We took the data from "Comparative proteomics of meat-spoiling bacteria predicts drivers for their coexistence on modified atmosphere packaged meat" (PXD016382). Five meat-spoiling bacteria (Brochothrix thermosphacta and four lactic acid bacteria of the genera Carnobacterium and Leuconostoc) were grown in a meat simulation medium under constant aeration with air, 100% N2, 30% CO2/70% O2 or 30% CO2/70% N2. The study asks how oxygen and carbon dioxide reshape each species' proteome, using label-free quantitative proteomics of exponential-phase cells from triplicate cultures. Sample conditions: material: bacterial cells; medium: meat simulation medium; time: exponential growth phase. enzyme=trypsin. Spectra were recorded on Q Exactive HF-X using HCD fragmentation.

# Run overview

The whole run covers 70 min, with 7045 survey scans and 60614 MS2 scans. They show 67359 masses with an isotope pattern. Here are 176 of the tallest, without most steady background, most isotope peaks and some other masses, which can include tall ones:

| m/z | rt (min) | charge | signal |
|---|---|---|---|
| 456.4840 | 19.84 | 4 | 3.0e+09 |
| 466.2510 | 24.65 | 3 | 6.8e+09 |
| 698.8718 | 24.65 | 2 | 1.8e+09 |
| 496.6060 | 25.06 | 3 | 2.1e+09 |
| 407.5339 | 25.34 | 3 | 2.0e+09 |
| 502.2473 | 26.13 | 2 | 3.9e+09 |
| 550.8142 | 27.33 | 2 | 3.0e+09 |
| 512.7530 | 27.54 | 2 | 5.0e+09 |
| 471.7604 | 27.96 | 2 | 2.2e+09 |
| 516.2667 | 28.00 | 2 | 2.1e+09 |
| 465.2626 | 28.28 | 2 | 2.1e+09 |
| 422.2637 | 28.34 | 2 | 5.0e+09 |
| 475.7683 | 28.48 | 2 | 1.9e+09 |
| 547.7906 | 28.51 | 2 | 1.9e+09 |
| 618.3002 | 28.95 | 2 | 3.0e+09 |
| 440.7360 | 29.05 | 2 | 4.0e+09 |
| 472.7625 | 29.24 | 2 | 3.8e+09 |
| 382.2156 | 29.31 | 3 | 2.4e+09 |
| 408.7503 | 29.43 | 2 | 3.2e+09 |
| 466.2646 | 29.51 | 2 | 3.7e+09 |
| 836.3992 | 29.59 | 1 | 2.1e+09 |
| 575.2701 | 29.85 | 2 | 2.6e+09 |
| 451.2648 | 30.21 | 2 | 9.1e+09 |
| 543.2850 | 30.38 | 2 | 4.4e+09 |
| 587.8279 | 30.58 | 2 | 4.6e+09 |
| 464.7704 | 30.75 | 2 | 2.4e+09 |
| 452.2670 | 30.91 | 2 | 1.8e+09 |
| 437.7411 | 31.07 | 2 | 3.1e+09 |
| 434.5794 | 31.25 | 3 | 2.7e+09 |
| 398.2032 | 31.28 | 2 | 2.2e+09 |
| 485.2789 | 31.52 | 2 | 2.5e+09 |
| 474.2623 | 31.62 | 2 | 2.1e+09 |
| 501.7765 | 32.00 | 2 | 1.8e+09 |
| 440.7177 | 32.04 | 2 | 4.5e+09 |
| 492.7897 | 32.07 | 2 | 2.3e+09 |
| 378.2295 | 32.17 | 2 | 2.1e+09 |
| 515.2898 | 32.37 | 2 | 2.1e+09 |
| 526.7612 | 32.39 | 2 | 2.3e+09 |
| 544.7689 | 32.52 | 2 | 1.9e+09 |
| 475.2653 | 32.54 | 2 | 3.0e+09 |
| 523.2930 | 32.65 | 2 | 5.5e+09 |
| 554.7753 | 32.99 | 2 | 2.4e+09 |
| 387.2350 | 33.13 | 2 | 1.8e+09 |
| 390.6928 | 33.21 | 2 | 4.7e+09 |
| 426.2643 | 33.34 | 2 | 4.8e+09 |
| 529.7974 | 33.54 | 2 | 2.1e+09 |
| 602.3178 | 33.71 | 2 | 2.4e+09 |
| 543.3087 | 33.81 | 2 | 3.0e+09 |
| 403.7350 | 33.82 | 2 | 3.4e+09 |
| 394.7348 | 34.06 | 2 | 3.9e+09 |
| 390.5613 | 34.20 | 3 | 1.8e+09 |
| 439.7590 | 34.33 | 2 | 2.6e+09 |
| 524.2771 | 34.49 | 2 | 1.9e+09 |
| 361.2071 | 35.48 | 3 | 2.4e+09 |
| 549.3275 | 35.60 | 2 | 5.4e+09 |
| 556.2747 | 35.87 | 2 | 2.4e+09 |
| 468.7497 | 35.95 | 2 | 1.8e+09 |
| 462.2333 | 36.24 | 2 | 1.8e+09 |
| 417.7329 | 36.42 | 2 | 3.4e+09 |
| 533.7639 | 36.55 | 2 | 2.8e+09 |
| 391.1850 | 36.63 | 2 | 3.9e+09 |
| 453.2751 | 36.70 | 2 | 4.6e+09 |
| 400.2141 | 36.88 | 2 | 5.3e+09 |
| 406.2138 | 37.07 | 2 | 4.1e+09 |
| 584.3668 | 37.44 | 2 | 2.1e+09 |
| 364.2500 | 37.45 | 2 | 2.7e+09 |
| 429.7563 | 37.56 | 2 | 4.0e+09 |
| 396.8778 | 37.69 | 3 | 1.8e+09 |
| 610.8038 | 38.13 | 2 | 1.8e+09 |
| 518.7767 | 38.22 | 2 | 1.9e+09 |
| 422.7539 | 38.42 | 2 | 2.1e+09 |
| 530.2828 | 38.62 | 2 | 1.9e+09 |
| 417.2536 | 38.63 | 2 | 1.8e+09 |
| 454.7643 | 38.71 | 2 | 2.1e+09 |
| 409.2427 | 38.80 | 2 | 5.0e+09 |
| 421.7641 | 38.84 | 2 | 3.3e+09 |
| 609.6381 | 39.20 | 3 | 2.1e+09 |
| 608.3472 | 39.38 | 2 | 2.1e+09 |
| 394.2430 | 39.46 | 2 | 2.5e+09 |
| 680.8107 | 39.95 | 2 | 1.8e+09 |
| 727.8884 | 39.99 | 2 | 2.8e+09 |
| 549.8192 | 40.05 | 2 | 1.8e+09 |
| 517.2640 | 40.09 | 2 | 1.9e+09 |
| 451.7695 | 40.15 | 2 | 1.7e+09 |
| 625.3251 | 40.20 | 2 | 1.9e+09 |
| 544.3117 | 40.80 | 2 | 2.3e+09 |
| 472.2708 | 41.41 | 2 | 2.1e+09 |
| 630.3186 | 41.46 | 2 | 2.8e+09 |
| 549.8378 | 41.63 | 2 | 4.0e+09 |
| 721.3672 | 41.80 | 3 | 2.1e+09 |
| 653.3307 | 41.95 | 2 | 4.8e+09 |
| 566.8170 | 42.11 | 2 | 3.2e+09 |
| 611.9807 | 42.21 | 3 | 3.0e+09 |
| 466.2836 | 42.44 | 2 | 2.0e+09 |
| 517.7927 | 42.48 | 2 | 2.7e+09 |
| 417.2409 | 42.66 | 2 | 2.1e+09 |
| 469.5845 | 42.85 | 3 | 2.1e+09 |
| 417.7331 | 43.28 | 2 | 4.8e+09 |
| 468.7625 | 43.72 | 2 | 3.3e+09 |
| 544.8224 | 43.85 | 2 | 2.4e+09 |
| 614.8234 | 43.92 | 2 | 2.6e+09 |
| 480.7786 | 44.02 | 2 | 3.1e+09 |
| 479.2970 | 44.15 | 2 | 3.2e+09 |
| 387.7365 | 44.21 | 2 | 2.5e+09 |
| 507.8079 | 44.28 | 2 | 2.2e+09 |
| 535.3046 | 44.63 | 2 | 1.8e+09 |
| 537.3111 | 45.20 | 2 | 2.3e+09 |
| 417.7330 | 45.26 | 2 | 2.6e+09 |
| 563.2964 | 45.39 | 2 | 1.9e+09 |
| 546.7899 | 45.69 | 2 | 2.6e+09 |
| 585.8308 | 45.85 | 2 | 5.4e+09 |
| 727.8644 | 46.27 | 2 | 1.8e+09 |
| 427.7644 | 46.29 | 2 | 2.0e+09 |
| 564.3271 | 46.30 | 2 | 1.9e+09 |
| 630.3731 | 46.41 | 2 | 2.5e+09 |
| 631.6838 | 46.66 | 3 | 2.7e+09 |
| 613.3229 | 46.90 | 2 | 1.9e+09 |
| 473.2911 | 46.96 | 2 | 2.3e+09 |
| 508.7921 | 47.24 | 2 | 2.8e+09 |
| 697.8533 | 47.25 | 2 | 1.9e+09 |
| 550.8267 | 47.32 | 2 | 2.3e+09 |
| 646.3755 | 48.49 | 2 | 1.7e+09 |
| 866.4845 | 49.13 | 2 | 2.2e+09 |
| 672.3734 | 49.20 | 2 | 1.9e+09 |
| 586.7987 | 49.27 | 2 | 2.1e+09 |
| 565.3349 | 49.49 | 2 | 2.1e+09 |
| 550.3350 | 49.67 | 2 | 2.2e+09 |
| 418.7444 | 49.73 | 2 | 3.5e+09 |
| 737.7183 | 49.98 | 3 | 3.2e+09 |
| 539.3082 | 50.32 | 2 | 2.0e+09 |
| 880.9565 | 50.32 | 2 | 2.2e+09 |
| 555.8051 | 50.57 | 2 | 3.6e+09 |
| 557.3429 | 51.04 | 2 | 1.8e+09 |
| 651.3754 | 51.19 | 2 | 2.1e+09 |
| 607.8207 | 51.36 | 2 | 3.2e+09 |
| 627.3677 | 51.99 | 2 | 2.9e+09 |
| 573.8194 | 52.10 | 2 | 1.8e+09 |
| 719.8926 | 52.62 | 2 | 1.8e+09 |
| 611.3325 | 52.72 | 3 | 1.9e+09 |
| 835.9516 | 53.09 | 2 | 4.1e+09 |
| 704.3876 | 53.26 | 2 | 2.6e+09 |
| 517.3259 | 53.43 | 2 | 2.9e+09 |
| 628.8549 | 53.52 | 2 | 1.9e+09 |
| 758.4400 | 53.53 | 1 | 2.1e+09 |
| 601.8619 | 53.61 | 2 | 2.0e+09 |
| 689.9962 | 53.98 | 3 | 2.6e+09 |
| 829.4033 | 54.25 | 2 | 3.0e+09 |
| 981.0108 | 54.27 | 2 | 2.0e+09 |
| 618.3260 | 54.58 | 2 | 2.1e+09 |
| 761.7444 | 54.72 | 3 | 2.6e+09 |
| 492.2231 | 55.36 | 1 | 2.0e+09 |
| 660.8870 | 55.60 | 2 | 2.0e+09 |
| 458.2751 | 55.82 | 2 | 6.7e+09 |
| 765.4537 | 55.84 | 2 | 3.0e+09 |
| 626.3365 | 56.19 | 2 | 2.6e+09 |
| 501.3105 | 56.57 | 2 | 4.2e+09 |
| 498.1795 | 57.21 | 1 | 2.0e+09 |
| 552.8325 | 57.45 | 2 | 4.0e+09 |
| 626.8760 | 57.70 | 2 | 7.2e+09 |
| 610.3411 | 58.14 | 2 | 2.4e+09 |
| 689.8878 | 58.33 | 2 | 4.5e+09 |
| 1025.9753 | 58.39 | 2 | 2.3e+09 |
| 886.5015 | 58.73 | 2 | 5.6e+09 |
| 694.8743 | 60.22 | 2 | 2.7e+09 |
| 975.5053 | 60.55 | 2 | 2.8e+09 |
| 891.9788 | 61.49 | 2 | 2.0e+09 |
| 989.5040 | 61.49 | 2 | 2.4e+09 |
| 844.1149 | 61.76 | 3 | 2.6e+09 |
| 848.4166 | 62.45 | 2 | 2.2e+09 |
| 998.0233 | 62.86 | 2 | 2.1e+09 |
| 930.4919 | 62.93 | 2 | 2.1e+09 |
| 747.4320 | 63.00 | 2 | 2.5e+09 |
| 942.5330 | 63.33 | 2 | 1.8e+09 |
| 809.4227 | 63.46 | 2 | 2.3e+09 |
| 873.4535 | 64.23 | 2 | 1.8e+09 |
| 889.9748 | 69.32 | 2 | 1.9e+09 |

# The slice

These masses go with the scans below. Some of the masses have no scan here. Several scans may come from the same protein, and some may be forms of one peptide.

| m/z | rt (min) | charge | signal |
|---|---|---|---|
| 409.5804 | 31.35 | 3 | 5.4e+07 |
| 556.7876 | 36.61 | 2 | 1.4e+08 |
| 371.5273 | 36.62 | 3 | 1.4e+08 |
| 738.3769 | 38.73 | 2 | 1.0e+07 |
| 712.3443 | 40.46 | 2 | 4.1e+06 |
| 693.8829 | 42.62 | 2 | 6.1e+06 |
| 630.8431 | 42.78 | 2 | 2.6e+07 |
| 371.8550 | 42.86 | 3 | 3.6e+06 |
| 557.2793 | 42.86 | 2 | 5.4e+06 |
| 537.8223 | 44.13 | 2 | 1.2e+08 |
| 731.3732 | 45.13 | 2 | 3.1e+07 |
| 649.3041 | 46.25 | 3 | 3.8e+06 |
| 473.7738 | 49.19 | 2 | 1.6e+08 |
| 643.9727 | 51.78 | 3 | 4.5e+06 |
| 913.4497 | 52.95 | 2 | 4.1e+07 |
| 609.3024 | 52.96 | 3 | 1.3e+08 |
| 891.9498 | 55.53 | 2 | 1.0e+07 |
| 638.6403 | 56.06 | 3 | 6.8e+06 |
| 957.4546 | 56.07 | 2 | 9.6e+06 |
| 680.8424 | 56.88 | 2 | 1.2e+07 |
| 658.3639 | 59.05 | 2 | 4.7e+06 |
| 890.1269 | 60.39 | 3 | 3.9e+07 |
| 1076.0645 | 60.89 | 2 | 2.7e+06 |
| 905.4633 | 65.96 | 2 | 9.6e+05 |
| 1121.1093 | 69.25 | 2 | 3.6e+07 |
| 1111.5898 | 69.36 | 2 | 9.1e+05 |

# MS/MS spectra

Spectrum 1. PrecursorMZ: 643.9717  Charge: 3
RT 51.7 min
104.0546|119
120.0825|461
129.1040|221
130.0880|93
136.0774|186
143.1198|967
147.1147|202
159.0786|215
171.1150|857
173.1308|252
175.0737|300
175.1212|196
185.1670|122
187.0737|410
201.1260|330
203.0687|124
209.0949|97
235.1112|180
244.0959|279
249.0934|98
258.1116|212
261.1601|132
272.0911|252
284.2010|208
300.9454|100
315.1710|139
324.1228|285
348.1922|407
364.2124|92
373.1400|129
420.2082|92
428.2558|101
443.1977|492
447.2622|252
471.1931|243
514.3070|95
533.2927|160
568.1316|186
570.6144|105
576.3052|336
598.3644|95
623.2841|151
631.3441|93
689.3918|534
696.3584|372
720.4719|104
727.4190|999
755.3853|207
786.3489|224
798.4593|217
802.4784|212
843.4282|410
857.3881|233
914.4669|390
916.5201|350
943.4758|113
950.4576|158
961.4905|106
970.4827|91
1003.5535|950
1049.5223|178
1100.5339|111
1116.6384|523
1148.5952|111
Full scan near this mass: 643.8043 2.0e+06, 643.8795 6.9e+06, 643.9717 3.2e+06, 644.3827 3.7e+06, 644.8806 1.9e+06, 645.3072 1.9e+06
Top hit: DSSMTM(ox)LVVTHEMSFAK
Estimated probability: 0.85
Peak labels: y1 +K = 147.1147 | y8 = 950.4576 | y9 +V = 1049.5223 | y10 +V = 1148.5952 | y11(2+) +L = 631.3441 | y13(2+) +TM(ox) = 755.3853 | b2 +DS = 203.0687 | y1-H2O = 129.1040 | y1-NH3 = 130.0880 | y2-NH3 = 201.1260 | y3-NH3 = 348.1922 | b3-H2O = 272.0911 | a2 = 175.0737 | M immonium = 104.0546 | F immonium = 120.0825

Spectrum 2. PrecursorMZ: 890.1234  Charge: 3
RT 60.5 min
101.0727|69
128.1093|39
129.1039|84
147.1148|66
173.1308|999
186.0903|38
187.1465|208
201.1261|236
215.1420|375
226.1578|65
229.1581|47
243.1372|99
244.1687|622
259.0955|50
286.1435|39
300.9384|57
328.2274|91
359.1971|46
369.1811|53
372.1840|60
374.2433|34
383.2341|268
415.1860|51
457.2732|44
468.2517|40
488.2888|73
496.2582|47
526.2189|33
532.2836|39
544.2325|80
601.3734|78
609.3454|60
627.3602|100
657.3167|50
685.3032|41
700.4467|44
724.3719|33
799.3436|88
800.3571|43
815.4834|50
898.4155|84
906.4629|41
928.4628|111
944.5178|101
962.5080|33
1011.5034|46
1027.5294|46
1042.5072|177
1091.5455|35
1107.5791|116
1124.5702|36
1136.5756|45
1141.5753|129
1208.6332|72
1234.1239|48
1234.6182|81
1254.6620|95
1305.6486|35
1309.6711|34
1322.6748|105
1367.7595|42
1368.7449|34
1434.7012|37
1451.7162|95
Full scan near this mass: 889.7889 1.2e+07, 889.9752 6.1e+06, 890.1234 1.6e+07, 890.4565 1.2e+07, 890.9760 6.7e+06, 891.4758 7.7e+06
Top hit: TVN(deam)GLEEIEEGQLLVNGFDLHDPK at M+1
Estimated probability: 0.90
Peak labels: y1 +K = 147.1148 | y2 +P = 244.1687 | y3 +D = 359.1971 | y4 +H = 496.2582 | y5 +L = 609.3454 | y6 +D = 724.3719 | y8 +GF = 928.4628 | y9 +N = 1042.5072 | y10 +V = 1141.5753 | y11 +L = 1254.6620 | y12 +L = 1367.7595 | y17(2+) = 962.5080 | y19(2+) +EE = 1091.5455 | y22(2+) +N(deam)GL = 1234.1239 | b2 +TV = 201.1261 | y1-H2O = 129.1039 | y2-H2O = 226.1578 | b5-H2O = 468.2517 | a2 = 173.1308 | internal GQ = 186.0903 | internal LE-CO = 215.1420 | internal LE = 243.1372 | internal EE = 259.0955 | internal N(deam)GL = 286.1435 | internal LEE = 372.1840 | internal N(deam)GLE = 415.1860 | Q immonium = 101.0727 | y22(2+) 13C = 1234.6182

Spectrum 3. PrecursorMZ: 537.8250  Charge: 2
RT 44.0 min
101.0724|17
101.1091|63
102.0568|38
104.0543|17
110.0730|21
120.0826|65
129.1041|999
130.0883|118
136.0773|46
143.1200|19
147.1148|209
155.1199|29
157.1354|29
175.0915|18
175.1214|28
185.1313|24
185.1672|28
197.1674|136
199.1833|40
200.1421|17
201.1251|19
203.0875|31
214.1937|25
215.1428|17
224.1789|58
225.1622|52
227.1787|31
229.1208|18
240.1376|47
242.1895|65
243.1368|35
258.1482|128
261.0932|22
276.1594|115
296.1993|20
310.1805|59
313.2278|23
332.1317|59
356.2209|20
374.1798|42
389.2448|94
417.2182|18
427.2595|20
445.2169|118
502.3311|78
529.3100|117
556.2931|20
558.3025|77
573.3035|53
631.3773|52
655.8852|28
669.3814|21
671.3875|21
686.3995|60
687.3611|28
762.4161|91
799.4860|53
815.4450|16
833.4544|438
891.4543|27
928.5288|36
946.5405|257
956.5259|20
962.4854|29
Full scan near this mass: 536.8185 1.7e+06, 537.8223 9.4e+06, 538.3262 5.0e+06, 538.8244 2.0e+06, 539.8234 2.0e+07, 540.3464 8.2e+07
Top hit: KLAMELLEK
Estimated probability: 0.99
Peak labels: y1 +K = 147.1148 | y2 +E = 276.1594 | y3 +L = 389.2448 | y4 +L = 502.3311 | y5 +E = 631.3773 | y6 +M = 762.4161 | y7 +A = 833.4544 | y8 +L = 946.5405 | b2 +KL = 242.1895 | b3 +A = 313.2278 | b6 +MEL = 686.3995 | b7 +L = 799.4860 | b8 +E = 928.5288 | y1-H2O = 129.1041 | y1-NH3 = 130.0883 | y2-H2O = 258.1482 | y7-H2O = 815.4450 | b2-H2O = 224.1789 | b2-NH3 = 225.1622 | b3-NH3 = 296.1993 | b5-NH3 = 556.2931 | a1 = 101.1091 | a2 = 214.1937 | prec-NH3(2+) = 529.3100 | internal LA-CO = 157.1354 | internal AM-CO = 175.0915 | internal LA = 185.1313 | internal LL-CO = 199.1833 | internal AM = 203.0875 | internal EL-CO = 215.1428 | internal LL = 227.1787 | internal EL = 243.1368 | internal ME = 261.0932 | internal AME = 332.1317 | internal ELL = 356.2209 | internal MEL = 374.1798 | internal LAME = 445.2169 | E immonium = 102.0568 | M immonium = 104.0543

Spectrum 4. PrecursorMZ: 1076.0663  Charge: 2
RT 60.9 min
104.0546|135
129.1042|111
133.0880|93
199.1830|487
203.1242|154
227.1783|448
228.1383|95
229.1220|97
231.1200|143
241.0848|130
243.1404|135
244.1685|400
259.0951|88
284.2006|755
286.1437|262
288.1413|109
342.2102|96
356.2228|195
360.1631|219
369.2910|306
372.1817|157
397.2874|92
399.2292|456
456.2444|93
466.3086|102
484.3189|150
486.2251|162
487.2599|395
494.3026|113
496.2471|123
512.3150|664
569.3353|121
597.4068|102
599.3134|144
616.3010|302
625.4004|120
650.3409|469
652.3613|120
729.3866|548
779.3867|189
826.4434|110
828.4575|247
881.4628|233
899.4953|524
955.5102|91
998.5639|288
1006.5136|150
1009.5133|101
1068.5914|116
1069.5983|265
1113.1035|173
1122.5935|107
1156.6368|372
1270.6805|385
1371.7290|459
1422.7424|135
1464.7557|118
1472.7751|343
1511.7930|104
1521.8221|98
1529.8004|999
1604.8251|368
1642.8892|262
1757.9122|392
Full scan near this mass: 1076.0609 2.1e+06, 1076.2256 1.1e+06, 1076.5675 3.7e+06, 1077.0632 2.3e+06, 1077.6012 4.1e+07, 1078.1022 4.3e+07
Top hit: EILLMSPMNIQPQAYQFK
Estimated probability: 0.90
Peak labels: y7 = 881.4628 | y8 +Q = 1009.5133 | y9 +I = 1122.5935 | y12 +PMN = 1464.7557 | b2 +EI = 243.1404 | b3 +L = 356.2228 | b11 = 1270.6805 | y1-H2O = 129.1042 | M immonium = 104.0546

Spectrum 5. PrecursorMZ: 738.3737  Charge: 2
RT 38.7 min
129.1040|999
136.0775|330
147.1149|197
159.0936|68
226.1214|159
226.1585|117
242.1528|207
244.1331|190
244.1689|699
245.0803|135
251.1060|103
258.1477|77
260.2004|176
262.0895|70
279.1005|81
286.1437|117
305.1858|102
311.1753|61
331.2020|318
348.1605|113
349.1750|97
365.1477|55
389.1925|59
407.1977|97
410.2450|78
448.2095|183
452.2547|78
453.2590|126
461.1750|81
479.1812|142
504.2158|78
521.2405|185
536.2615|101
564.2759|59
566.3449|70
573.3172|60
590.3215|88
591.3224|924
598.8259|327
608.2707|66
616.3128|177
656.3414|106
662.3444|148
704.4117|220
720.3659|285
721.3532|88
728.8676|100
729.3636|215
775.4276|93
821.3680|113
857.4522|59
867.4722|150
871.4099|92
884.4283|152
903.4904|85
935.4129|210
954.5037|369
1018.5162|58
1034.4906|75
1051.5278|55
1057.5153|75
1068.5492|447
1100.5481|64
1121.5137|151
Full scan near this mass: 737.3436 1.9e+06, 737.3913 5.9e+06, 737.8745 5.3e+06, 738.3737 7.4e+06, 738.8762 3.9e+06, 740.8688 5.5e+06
Top hit: YDKNSYLPYSPK at M+1
Estimated probability: 0.90
Peak labels: y1 +K = 147.1149 | y2 +P = 244.1689 | y3 +S = 331.2020 | y5 +PY = 591.3224 | y6 +L = 704.4117 | y7 +Y = 867.4722 | y8 +S = 954.5037 | y9 +N = 1068.5492 | y10(2+) +K = 598.8259 | y11(2+) +D = 656.3414 | b2 +YD = 279.1005 | b3 +K = 407.1977 | b4 +N = 521.2405 | b5 +S = 608.2707 | b7 +YL = 884.4283 | y1-H2O = 129.1040 | y2-H2O = 226.1585 | y9-NH3 = 1051.5278 | b4-NH3 = 504.2158 | a2 = 251.1060 | prec-H2O(2+) = 728.8676 | prec-NH3(2+) = 729.3636 | internal DK = 244.1331 | internal PYS = 348.1605 | internal NSY = 365.1477 | Y immonium = 136.0775

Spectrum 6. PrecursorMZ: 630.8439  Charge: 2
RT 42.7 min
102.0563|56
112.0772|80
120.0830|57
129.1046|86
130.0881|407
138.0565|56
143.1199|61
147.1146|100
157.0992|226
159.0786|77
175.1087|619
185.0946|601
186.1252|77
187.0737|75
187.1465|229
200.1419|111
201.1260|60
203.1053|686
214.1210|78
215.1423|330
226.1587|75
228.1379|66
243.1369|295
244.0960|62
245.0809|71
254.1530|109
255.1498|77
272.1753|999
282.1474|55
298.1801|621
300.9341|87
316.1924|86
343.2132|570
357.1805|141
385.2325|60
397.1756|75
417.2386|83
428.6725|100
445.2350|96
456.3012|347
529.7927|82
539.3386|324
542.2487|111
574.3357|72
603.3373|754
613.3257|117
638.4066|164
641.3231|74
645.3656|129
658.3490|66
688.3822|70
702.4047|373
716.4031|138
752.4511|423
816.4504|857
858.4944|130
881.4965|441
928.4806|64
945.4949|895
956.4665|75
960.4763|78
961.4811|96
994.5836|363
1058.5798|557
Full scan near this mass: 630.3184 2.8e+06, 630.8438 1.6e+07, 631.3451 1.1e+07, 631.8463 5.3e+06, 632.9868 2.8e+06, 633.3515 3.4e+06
Top hit: TTLENVM(ox)LAPR
Estimated probability: 0.99
Peak labels: y2 +PR = 272.1753 | y3 +A = 343.2132 | y4 +L = 456.3012 | y5 +M(ox) = 603.3373 | y6 +V = 702.4047 | y7 +N = 816.4504 | y8 +E = 945.4949 | y9 +L = 1058.5798 | y9(2+) = 529.7927 | b2 +TT = 203.1053 | b3 +L = 316.1924 | b4 +E = 445.2350 | b6 +NV = 658.3490 | y2-NH3 = 255.1498 | y5-CH4SO = 539.3386 | y6-CH4SO = 638.4066 | y7-CH4SO = 752.4511 | y8-CH4SO = 881.4965 | y9-CH4SO = 994.5836 | b2-H2O = 185.0946 | b3-H2O = 298.1801 | b5-NH3 = 542.2487 | b6-NH3 = 641.3231 | a2 = 175.1087 | a4 = 417.2386 | internal NV-CO = 186.1252 | internal TL-CO = 187.1465 | internal NV = 214.1210 | internal TL = 215.1423 | internal LE = 243.1369 | internal EN = 244.0960 | internal LEN = 357.1805 | E immonium = 102.0563

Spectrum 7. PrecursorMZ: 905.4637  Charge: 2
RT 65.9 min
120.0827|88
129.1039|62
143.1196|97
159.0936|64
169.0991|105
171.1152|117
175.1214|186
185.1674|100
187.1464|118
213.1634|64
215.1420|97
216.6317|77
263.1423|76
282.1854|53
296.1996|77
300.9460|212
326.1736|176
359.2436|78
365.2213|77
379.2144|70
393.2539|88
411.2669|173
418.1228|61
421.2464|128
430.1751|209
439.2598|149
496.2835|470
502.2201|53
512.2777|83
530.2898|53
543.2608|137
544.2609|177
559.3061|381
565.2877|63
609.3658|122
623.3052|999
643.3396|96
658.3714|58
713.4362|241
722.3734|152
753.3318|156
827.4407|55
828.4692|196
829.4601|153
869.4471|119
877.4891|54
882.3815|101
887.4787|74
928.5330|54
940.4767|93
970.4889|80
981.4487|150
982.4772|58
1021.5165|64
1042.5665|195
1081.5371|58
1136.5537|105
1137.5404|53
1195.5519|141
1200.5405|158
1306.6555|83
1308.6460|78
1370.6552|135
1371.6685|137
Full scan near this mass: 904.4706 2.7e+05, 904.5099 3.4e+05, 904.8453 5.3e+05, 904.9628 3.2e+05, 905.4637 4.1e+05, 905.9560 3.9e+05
Top hit: none found

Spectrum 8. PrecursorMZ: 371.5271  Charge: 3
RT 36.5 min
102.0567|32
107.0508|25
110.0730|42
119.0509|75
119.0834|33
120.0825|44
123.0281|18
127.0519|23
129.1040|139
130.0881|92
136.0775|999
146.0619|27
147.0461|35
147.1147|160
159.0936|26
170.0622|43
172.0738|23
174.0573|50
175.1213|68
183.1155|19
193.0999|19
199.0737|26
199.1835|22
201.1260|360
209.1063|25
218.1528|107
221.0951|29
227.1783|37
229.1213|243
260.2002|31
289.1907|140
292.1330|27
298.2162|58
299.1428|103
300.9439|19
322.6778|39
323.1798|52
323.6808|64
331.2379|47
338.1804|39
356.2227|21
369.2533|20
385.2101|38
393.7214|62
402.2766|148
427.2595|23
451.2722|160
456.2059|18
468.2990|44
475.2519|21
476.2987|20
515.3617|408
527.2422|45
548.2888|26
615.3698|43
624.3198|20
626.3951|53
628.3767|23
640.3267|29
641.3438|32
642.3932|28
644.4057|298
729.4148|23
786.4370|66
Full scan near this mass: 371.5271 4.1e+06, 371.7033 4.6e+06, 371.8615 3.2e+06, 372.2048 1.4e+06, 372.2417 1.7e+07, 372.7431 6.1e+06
Top hit: YYGNFHALK
Estimated probability: 0.99
Peak labels: y1 +K = 147.1147 | y2 +L = 260.2002 | y3 +A = 331.2379 | y4 +H = 468.2990 | y5 +F = 615.3698 | y6 +N = 729.4148 | y7 +G = 786.4370 | y7(2+) = 393.7214 | y8(2+) +Y = 475.2519 | y1-H2O = 129.1040 | y1-NH3 = 130.0881 | y4-NH3 = 451.2722 | y7-NH3(2+) = 385.2101 | a2 = 299.1428 | internal GNFH = 456.2059 | H immonium = 110.0730 | F immonium = 120.0825 | Y immonium = 136.0775

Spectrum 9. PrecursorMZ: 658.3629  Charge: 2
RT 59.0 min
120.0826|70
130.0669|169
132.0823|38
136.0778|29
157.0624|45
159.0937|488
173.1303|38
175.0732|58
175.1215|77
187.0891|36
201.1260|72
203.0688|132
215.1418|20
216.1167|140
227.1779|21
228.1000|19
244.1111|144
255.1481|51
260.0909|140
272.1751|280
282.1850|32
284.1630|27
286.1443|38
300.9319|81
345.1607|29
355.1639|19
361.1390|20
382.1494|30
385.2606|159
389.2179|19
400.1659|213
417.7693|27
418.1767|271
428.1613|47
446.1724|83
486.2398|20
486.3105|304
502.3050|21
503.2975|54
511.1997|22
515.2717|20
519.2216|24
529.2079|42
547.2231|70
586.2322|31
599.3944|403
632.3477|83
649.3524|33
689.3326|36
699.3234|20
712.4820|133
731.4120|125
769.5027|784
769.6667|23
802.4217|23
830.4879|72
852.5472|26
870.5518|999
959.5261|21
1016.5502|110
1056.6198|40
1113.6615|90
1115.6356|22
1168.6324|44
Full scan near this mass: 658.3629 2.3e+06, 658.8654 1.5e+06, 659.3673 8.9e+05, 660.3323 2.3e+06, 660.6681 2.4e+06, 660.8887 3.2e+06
Top hit: SDGWTGLLTLPR
Estimated probability: 0.99
Peak labels: y1 +R = 175.1215 | y2 +P = 272.1751 | y3 +L = 385.2606 | y4 +T = 486.3105 | y5 +L = 599.3944 | y6 +L = 712.4820 | y7 +G = 769.5027 | y8 +T = 870.5518 | y10 +GW = 1113.6615 | b2 +SD = 203.0688 | b3 +G = 260.0909 | b4 +W = 446.1724 | b5 +T = 547.2231 | y2-NH3 = 255.1481 | y8-H2O = 852.5472 | b4-H2O = 428.1613 | b5-H2O = 529.2079 | b6-H2O = 586.2322 | b7-H2O = 699.3234 | a2 = 175.0732 | a4 = 418.1767 | prec-H2O(2+) = 649.3524 | internal LT = 215.1418 | internal GW-CO = 216.1167 | internal LL = 227.1779 | internal GW = 244.1111 | internal GWT = 345.1607 | W immonium = 159.0937

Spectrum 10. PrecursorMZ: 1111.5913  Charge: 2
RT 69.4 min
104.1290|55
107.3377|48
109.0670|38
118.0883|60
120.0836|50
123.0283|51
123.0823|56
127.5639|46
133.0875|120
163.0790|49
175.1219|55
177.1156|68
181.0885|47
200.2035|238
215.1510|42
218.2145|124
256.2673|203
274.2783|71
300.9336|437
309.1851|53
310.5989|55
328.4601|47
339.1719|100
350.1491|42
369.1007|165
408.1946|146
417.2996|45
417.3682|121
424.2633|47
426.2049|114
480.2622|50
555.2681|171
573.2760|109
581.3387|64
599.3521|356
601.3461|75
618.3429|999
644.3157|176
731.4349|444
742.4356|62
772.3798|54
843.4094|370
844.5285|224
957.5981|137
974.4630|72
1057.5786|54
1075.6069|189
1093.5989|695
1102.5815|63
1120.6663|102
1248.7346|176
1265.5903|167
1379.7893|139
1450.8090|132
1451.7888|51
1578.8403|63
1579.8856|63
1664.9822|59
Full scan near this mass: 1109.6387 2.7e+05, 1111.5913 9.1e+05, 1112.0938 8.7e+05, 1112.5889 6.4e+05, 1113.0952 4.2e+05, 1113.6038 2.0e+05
Top hit: AN(-nh3)GLSFAQAMQYIILPQAFR
Estimated probability: 0.70
Peak labels: y1 +R = 175.1219 | y5 = 618.3429 | y6 +L = 731.4349 | y7 +I = 844.5285 | y8 +I = 957.5981 | y9 +Y = 1120.6663 | y10 +Q = 1248.7346 | y11 +M = 1379.7893 | y12 +A = 1450.8090 | b4 = 339.1719 | b5 +S = 426.2049 | b6 +F = 573.2760 | b7 +A = 644.3157 | b8 +Q = 772.3798 | b9 +A = 843.4094 | b10 +M = 974.4630 | b12 +QY = 1265.5903 | b5-H2O = 408.1946 | b6-H2O = 555.2681 | prec-H2O(2+) = 1102.5815 | F immonium = 120.0836

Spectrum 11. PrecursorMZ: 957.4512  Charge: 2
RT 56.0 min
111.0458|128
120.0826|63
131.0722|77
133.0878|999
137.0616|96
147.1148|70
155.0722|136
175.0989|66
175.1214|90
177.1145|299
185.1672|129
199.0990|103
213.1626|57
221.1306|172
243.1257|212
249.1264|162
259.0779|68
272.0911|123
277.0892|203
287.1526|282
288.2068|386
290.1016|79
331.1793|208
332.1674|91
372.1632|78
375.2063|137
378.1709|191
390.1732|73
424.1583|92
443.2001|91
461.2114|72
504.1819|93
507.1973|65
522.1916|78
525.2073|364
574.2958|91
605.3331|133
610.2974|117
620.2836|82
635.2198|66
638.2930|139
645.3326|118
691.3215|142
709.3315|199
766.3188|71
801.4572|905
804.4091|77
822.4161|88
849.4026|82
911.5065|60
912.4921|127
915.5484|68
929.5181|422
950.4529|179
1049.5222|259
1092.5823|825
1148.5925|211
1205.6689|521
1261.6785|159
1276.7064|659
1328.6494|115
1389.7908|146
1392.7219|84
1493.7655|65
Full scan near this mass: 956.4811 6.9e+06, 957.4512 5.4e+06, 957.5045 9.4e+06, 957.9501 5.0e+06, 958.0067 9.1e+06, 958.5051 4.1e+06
Relative to scan 1, the neutral mass is about 16.01 Da lighter. The peaks in common include scan 1's y1, y8, y9 and y10.
Top hit: DSSMTMLVVTHEMSFAK
Estimated probability: 0.90
Peak labels: y1 +K = 147.1148 | y7 = 849.4026 | y8 +T = 950.4529 | y9 +V = 1049.5222 | y10 +V = 1148.5925 | y11 +L = 1261.6785 | y12 +M = 1392.7219 | y13 +T = 1493.7655 | b3 +DSS = 290.1016 | b5 +MT = 522.1916 | b7 +ML = 766.3188 | b3-H2O = 272.0911 | b5-H2O = 504.1819 | b6-H2O = 635.2198 | F immonium = 120.0826

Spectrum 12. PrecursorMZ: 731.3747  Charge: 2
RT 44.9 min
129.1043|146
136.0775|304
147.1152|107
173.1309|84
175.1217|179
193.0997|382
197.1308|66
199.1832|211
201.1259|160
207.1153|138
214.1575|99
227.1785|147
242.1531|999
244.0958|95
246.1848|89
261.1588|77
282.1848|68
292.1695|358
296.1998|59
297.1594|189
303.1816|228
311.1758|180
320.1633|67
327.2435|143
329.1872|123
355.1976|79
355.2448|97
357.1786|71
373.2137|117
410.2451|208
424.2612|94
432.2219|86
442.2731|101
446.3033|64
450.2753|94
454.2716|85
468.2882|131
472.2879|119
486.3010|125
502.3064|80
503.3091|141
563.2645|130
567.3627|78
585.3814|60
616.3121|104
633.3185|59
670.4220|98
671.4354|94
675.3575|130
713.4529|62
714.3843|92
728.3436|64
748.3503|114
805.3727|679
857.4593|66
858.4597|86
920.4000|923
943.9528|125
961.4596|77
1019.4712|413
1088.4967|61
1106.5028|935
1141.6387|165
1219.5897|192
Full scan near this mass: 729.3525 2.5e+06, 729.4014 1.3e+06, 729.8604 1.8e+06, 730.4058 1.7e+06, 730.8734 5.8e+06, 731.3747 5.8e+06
Top hit: AGILSVN(deam)GGQMEGAR at M+1
Estimated probability: 0.90
Peak labels: y1 +R = 175.1217 | y3 +GA = 303.1816 | y4 +E = 432.2219 | y5 +M = 563.2645 | y7 +GQ = 748.3503 | y8 +G = 805.3727 | y9 +N(deam) = 920.4000 | y10 +V = 1019.4712 | y11 +S = 1106.5028 | y12 +L = 1219.5897 | b3 +AGI = 242.1531 | b5 +LS = 442.2731 | y11-H2O = 1088.4967 | b5-H2O = 424.2612 | a3 = 214.1575 | internal LS-CO = 173.1309 | internal IL-CO = 199.1832 | internal LS = 201.1259 | internal IL = 227.1785

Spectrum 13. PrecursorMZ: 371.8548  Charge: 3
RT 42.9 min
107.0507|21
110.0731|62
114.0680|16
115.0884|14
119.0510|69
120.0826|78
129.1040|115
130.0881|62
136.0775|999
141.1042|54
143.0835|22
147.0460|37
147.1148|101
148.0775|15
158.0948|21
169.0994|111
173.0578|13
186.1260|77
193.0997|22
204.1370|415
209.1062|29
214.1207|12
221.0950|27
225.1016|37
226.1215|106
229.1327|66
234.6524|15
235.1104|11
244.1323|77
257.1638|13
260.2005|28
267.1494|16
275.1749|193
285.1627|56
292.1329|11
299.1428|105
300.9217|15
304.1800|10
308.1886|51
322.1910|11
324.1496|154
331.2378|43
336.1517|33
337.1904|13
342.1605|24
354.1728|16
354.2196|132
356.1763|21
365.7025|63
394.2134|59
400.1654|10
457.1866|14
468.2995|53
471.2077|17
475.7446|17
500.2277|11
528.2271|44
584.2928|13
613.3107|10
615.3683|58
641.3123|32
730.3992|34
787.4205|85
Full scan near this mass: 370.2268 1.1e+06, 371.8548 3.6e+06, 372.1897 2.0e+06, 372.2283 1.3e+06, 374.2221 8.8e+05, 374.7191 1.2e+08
Against scan 8, the neutral mass is about 0.98 Da heavier. The peaks in common include scan 8's y1, y2, y3, y4 and y5. Moved by the same mass, divided by the ion's charge: scan 8's y6 to 730.3992, y7 to 787.4205, y7(2+) to 394.2134, y8(2+) to 475.7446.
Top hit: YYGN(deam)FHALK
Estimated probability: 0.99
Peak labels: y1 +K = 147.1148 | y2 +L = 260.2005 | y3 +A = 331.2378 | y4 +H = 468.2995 | y4(2+) = 234.6524 | y5 +F = 615.3683 | y5(2+) = 308.1886 | y6 +N(deam) = 730.3992 | y6(2+) = 365.7025 | y7 +G = 787.4205 | y7(2+) = 394.2134 | y8(2+) +Y = 475.7446 | y1-H2O = 129.1040 | y1-NH3 = 130.0881 | a2 = 299.1428 | internal GN(deam) = 173.0578 | internal YG-CO = 193.0997 | internal HA = 209.1062 | internal YG = 221.0950 | internal HAL = 322.1910 | internal FHA = 356.1763 | internal N(deam)FH = 400.1654 | internal GN(deam)FH = 457.1866 | internal N(deam)FHA = 471.2077 | H immonium = 110.0731 | F immonium = 120.0826 | Y immonium = 136.0775

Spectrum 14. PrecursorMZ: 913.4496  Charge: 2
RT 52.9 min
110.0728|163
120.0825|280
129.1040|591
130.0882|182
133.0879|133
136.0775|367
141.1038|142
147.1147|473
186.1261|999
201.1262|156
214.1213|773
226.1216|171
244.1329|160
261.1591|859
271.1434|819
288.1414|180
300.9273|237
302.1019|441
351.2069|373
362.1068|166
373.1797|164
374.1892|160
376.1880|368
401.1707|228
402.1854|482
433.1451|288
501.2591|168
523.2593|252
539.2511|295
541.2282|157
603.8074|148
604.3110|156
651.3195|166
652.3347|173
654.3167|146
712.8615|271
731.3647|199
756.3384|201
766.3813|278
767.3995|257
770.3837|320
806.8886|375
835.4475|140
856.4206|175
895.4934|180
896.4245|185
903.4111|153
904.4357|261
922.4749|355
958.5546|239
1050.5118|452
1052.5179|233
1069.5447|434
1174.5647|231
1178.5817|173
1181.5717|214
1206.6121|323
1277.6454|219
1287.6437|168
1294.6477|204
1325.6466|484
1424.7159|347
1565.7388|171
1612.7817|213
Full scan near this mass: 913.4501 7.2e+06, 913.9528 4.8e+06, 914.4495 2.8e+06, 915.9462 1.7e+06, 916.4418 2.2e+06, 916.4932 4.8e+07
Top hit: NVGMVFQHFNLYDNK
Estimated probability: 0.99
Peak labels: y1 +K = 147.1147 | y2 +N = 261.1591 | y3 +D = 376.1880 | y4 +Y = 539.2511 | y5 +L = 652.3347 | y6 +N = 766.3813 | y8 +HF = 1050.5118 | y9 +Q = 1178.5817 | y10 +F = 1325.6466 | y11 +V = 1424.7159 | y11(2+) = 712.8615 | y13 +GM = 1612.7817 | y13(2+) = 806.8886 | y14(2+) +V = 856.4206 | b2 +NV = 214.1213 | b3 +G = 271.1434 | b4 +M = 402.1854 | b5 +V = 501.2591 | b10 = 1174.5647 | b11 +L = 1287.6437 | b13 +YD = 1565.7388 | y1-H2O = 129.1040 | y1-NH3 = 130.0882 | y2-NH3 = 244.1329 | y10-H2O(2+) = 654.3167 | b8-NH3 = 896.4245 | a2 = 186.1261 | a4 = 374.1892 | prec-H2O(2+) = 904.4357 | internal VGM = 288.1414 | H immonium = 110.0728 | F immonium = 120.0825 | Y immonium = 136.0775

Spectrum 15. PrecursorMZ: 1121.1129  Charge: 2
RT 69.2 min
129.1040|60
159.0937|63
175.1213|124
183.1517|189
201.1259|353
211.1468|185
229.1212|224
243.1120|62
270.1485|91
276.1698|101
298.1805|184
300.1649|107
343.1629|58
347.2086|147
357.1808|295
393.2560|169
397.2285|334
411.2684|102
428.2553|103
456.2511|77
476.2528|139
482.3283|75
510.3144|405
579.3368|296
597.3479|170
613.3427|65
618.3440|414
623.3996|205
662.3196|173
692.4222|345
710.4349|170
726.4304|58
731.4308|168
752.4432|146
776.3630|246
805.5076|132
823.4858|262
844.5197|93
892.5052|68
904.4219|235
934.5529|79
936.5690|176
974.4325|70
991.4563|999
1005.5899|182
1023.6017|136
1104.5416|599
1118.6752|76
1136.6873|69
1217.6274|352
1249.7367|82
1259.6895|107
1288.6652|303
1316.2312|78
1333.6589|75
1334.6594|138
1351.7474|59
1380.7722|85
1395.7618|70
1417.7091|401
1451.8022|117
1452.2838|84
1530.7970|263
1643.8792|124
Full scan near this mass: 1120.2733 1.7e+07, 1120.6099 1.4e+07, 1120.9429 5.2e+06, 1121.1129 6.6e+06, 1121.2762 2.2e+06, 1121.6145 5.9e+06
Top hit: AN(deam)GLSFAQAMQYIILPQAFR at M+1
Estimated probability: 0.45
Lower-ranked matches: ANGLSFAQAMQYIILPQAFR at M+2 (prob. 0.10); ANGLSFAQAMQ(deam)YIILPQAFR at M+1 (prob. 0.05)
A deamidated peptide is hard to tell from a heavier isotope of the unmodified one.
Peak labels, taking the likeliest candidate: y1 +R = 175.1213 | y5 = 618.3440 | y6 +L = 731.4308 | y7 +I = 844.5197 | b4 = 357.1808 | b7 +SFA = 662.3196

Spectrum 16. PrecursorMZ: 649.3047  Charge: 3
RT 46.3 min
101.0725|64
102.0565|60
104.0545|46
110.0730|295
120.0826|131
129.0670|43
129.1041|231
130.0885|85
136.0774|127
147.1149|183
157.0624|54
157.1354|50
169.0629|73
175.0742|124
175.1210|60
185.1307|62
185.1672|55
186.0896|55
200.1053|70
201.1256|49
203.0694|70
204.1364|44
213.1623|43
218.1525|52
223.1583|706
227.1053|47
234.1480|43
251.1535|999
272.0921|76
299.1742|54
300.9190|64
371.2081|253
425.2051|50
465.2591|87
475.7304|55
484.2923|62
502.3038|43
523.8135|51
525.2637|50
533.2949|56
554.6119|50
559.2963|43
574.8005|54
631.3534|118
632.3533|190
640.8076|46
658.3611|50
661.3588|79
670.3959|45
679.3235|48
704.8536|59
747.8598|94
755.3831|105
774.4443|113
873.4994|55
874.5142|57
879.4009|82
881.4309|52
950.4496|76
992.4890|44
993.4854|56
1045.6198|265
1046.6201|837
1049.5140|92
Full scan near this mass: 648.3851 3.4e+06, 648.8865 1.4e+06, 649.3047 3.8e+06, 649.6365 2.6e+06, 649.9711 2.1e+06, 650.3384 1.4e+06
Relative to scan 1, the neutral mass is about 16.00 Da heavier. The peaks in common include that scan's b2, y1, y8, y9 and y13(2+).
Top hit: DSSM(ox)TM(ox)LVVTHEMSFAK
Estimated probability: 0.99
Peak labels: y1 +K = 147.1149 | y2 +A = 218.1525 | y7(2+) = 425.2051 | y8 +T = 950.4496 | y8(2+) = 475.7304 | y9 +V = 1049.5140 | y9(2+) = 525.2637 | y10(2+) +V = 574.8005 | y12(2+) +M(ox)L = 704.8536 | y13(2+) +T = 755.3831 | b2 +DS = 203.0694 | y1-H2O = 129.1041 | y1-NH3 = 130.0885 | y2-NH3 = 201.1256 | b3-H2O = 272.0921 | a2 = 175.0742 | E immonium = 102.0565 | M immonium = 104.0545 | H immonium = 110.0730 | F immonium = 120.0826

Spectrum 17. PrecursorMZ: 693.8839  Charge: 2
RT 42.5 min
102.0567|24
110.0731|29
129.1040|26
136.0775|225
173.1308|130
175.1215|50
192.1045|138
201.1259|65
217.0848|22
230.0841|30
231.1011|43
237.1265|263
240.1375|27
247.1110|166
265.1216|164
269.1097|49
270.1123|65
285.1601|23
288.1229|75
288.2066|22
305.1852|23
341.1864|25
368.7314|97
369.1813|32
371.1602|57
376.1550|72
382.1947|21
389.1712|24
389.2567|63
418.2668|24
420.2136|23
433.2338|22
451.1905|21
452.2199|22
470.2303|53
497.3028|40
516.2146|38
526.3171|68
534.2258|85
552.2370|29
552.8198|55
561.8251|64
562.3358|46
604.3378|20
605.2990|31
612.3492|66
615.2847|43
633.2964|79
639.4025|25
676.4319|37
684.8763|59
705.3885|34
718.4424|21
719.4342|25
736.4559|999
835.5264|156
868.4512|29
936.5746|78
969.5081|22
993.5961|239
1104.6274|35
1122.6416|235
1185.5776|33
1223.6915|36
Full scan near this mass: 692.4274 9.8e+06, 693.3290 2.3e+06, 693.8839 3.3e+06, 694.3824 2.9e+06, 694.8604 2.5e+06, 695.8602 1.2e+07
Top hit: no reliable match

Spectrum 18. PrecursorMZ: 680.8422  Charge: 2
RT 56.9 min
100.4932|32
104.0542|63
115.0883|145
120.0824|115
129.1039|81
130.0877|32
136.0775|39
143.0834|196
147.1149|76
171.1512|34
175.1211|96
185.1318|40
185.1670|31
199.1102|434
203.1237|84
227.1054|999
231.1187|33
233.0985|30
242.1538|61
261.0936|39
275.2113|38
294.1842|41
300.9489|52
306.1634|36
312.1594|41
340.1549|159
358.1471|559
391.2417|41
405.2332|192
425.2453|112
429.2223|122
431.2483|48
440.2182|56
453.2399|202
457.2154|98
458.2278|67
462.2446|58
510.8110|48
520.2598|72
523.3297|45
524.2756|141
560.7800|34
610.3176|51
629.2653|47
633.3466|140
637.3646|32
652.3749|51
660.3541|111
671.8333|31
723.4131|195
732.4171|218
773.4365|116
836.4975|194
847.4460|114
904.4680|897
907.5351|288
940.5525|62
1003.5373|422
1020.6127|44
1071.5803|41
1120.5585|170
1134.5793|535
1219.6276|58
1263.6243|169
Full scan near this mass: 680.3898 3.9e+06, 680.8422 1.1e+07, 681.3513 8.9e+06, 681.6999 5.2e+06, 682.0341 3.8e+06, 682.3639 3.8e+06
Top hit: PEMVGDVLDVMR
Estimated probability: 0.99
Peak labels: y1 +R = 175.1211 | y2 +M = 306.1634 | y3 +V = 405.2332 | y4 +D = 520.2598 | y5 +L = 633.3466 | y6 +V = 732.4171 | y7 +D = 847.4460 | y8 +G = 904.4680 | y9 +V = 1003.5373 | y10 +M = 1134.5793 | y11 +E = 1263.6243 | b2 +PE = 227.1054 | b3 +M = 358.1471 | b4 +V = 457.2154 | b6 +GD = 629.2653 | a2 = 199.1102 | a4 = 429.2223 | prec-H2O(2+) = 671.8333 | internal MV-CO = 203.1237 | internal MV = 231.1187 | internal EM-CO = 233.0985 | internal EM = 261.0936 | M immonium = 104.0542

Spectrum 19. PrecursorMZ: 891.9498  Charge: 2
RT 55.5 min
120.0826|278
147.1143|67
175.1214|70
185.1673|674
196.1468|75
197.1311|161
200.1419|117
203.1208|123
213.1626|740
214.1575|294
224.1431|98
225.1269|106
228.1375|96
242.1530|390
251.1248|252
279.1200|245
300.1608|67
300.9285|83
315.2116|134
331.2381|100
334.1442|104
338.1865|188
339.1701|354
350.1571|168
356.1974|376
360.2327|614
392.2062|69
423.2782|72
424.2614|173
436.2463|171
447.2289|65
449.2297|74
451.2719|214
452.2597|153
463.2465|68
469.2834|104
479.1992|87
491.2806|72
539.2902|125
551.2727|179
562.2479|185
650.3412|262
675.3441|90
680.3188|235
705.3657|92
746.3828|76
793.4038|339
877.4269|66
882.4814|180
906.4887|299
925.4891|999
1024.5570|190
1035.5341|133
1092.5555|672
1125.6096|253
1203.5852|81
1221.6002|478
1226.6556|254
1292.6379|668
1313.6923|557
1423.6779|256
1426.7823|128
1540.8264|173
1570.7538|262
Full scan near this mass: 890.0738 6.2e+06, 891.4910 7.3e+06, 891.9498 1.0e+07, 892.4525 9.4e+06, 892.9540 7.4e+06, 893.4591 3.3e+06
Top hit: VIFMAEGEILEDSTTK
Estimated probability: 0.90
Peak labels: y1 +K = 147.1143 | y4 +STT = 436.2463 | y5 +D = 551.2727 | y6 +E = 680.3188 | y7 +L = 793.4038 | y8 +I = 906.4887 | y9 +E = 1035.5341 | y10 +G = 1092.5555 | y11 +E = 1221.6002 | y12 +A = 1292.6379 | y13 +M = 1423.6779 | y14 +F = 1570.7538 | b2 +VI = 213.1626 | b3 +F = 360.2327 | b8 = 877.4269 | y11-H2O = 1203.5852 | a2 = 185.1673 | internal FM-CO = 251.1248 | internal FM = 279.1200 | internal GEI = 300.1608 | internal FMA = 350.1571 | internal IFM = 392.2062 | internal IFMA = 463.2465 | internal FMAE = 479.1992 | F immonium = 120.0826
Looks chimeric with: QLNISTTVPVYDIYR [z=2] - y1 = 175.1214 | b2 = 242.1530 | y2 = 338.1865 | b3 = 356.1974 | y3 = 451.2719 | b4 = 469.2834 | y7 = 925.4891 | y8 = 1024.5570 | y9 = 1125.6096 | y10 = 1226.6556 | y11 = 1313.6923 | y12 = 1426.7823 | y13 = 1540.8264

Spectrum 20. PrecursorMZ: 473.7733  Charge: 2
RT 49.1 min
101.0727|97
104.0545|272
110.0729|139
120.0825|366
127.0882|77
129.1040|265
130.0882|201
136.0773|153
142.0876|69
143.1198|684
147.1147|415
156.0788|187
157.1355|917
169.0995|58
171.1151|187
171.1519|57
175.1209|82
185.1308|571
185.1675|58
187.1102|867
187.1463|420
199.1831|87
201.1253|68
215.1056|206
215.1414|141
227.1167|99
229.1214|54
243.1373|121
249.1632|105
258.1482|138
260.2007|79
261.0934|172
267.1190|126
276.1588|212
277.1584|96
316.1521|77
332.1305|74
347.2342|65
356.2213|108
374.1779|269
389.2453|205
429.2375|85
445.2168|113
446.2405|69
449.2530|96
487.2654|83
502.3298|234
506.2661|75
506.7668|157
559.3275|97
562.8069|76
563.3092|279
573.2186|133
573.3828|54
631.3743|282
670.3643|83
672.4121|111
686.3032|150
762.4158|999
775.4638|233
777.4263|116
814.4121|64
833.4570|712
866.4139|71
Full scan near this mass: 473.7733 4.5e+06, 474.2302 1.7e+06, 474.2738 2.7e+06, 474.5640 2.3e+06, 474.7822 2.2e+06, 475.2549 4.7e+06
Against scan 3, this peptide measures about 128.10 Da lighter. Shared peaks include that scan's y1, y2, y3, y4, y5, y6 and y7. Moved by the same mass: scan 3's b3 to 185.1308 (b2 here).
Top hit: LAMELLEK
Estimated probability: 0.99
Peak labels: y1 +K = 147.1147 | y2 +E = 276.1588 | y3 +L = 389.2453 | y4 +L = 502.3298 | y5 +E = 631.3743 | y6 +M = 762.4158 | y7 +A = 833.4570 | b2 +LA = 185.1308 | b4 +ME = 445.2168 | y1-H2O = 129.1040 | y1-NH3 = 130.0882 | y2-H2O = 258.1482 | a2 = 157.1355 | internal EL-CO = 215.1414 | internal EL = 243.1373 | internal ME = 261.0934 | internal AME = 332.1305 | internal ELL = 356.2213 | internal MEL = 374.1779 | internal MELL = 487.2654 | M immonium = 104.0545

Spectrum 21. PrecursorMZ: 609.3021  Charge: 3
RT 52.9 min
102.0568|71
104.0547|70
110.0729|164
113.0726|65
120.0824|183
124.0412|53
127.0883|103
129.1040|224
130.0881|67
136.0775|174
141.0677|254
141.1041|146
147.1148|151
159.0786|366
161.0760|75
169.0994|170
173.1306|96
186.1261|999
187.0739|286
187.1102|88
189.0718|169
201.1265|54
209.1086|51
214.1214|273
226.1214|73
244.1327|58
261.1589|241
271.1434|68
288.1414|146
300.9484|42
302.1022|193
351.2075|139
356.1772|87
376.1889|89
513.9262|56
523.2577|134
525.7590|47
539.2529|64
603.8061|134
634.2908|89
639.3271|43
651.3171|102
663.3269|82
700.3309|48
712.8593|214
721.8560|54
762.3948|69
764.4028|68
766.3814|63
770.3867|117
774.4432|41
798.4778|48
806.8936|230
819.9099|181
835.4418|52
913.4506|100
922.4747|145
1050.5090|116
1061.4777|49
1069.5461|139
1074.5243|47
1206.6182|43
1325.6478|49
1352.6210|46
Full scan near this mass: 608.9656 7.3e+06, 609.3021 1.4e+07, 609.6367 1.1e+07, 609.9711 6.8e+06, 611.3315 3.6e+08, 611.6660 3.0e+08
Same neutral mass as scan 14, in a different charge state and at about the same time. The peaks in common include that scan's y2, y3, y4, y6, y8, y10, y11(2+) and y13(2+).
Top hit: NVGMVFQHFNLYDNK
Estimated probability: 0.99
Peak labels: y1 +K = 147.1148 | y2 +N = 261.1589 | y3 +D = 376.1889 | y4 +Y = 539.2529 | y6 +NL = 766.3814 | y8 +HF = 1050.5090 | y8(2+) = 525.7590 | y10 +FQ = 1325.6478 | y10(2+) = 663.3269 | y11(2+) +V = 712.8593 | y13(2+) +GM = 806.8936 | b2 +NV = 214.1214 | b3 +G = 271.1434 | b8 = 913.4506 | y1-H2O = 129.1040 | y1-NH3 = 130.0881 | y2-NH3 = 244.1327 | a2 = 186.1261 | internal GM-CO = 161.0760 | internal GM = 189.0718 | internal VGM = 288.1414 | M immonium = 104.0547 | H immonium = 110.0729 | F immonium = 120.0824 | Y immonium = 136.0775

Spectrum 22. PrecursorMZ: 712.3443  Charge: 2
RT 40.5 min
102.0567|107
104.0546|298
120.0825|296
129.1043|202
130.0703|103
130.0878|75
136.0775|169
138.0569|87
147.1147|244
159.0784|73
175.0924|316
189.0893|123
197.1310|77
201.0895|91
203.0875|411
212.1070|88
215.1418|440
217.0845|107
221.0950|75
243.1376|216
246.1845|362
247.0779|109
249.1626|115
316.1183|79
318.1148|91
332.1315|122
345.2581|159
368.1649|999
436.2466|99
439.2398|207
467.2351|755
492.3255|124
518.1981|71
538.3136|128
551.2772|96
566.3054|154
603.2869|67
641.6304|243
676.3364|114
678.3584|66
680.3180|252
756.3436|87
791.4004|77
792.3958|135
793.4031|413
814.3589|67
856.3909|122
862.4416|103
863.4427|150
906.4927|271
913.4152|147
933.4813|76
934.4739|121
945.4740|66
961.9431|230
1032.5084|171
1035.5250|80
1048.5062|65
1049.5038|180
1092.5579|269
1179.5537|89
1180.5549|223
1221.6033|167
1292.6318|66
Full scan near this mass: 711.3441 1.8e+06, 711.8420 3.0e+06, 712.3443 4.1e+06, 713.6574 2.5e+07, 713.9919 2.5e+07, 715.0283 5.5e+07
Compared with scan 19, this peptide measures about 359.21 Da lighter. Shared peaks include scan 19's y5, y6, y7, y8, y9, y10, y11 and y12.
Top hit: MAEGEILEDSTTK
Estimated probability: 0.99
Peak labels: y1 +K = 147.1147 | y4 +STT = 436.2466 | y5 +D = 551.2772 | y6 +E = 680.3180 | y7 +L = 793.4031 | y8 +I = 906.4927 | y9 +E = 1035.5250 | y10 +G = 1092.5579 | y11 +E = 1221.6033 | y12 +A = 1292.6318 | b2 +MA = 203.0875 | b3 +E = 332.1315 | b5 +GE = 518.1981 | y1-H2O = 129.1043 | y1-NH3 = 130.0878 | a2 = 175.0924 | internal EGE = 316.1183 | E immonium = 102.0567 | M immonium = 104.0546

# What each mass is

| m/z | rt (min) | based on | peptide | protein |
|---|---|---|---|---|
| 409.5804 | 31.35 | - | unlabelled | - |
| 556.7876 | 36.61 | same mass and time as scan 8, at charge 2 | YYGNFHALK | Glutamate transport ATP-binding protein (A0ABP2BC05) |
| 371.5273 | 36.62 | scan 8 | YYGNFHALK | Glutamate transport ATP-binding protein (A0ABP2BC05) |
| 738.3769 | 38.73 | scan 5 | YDKNSYLPYSPK at M+1 | ATP-dependent Clp protease ATP-binding subunit (A0A9Q3SW81) |
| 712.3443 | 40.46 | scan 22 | MAEGEILEDSTTK | Glutamate transport ATP-binding protein (A0ABP2BC05) |
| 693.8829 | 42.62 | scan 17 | unlabelled | - |
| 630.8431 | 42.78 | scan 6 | TTLENVM(ox)LAPR | Glutamate transport ATP-binding protein (A0ABP2BC05) |
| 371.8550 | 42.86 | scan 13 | YYGN(deam)FHALK | Glutamate transport ATP-binding protein (A0ABP2BC05) |
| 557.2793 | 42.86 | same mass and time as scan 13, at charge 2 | YYGN(deam)FHALK | Glutamate transport ATP-binding protein (A0ABP2BC05) |
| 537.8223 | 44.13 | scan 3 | KLAMELLEK | Glutamate transport ATP-binding protein (A0ABP2BC05) |
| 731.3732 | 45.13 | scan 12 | AGILSVN(deam)GGQMEGAR at M+1 | Amino acid ABC transporter permease (A0A9Q3SYB1) |
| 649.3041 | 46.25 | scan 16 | DSSM(ox)TM(ox)LVVTHEMSFAK | Glutamate transport ATP-binding protein (A0ABP2BC05) |
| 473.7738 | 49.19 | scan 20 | LAMELLEK | Glutamate transport ATP-binding protein (A0ABP2BC05) |
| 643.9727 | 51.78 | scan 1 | DSSMTM(ox)LVVTHEMSFAK | Glutamate transport ATP-binding protein (A0ABP2BC05) |
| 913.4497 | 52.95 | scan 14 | NVGMVFQHFNLYDNK | Glutamate transport ATP-binding protein (A0ABP2BC05) |
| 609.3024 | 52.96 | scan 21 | NVGMVFQHFNLYDNK | Glutamate transport ATP-binding protein (A0ABP2BC05) |
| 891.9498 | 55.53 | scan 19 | VIFMAEGEILEDSTTK | Glutamate transport ATP-binding protein (A0ABP2BC05) |
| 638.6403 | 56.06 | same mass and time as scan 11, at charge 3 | DSSMTMLVVTHEMSFAK | Glutamate transport ATP-binding protein (A0ABP2BC05) |
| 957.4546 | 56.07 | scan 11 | DSSMTMLVVTHEMSFAK | Glutamate transport ATP-binding protein (A0ABP2BC05) |
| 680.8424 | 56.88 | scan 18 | PEMVGDVLDVMR | Glutamate transport ATP-binding protein (A0ABP2BC05) |
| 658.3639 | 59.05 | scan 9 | SDGWTGLLTLPR | Sucrose-6-phosphate hydrolase (A0ABM9V9I8) |
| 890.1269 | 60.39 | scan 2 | TVN(deam)GLEEIEEGQLLVNGFDLHDPK at M+1 | Glutamate transport ATP-binding protein (A0ABP2BC05) |
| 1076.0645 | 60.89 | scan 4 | EILLMSPMNIQPQAYQFK | Sucrose-6-phosphate hydrolase (A0ABM9V9I8) |
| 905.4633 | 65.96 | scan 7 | unlabelled | - |
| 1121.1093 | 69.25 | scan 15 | AN(deam)GLSFAQAMQYIILPQAFR at M+1 (only a guess) | Amino acid ABC transporter permease (A0A9Q3SYB1), if the peptide is right |
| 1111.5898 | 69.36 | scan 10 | AN(-nh3)GLSFAQAMQYIILPQAFR (uncertain) | Amino acid ABC transporter permease (A0A9Q3SYB1), if the peptide is right |

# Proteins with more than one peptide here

- Scans 1, 2, 3, 6, 8, 11, 13, 14, 16, 18, 19, 20, 21 and 22: 10 peptides of Glutamate transport ATP-binding protein (C122C_1643, A0ABP2BC05). These scans cover residues 12-20, 48-71, 80-105, 117-125, 171-182, 187-203 and 209-224 of its 245 residues.
- Scans 4 and 9: 2 peptides of Sucrose-6-phosphate hydrolase (C122C_0056, A0ABM9V9I8). These scans cover residues 225-242 and 305-316 of its 474 residues.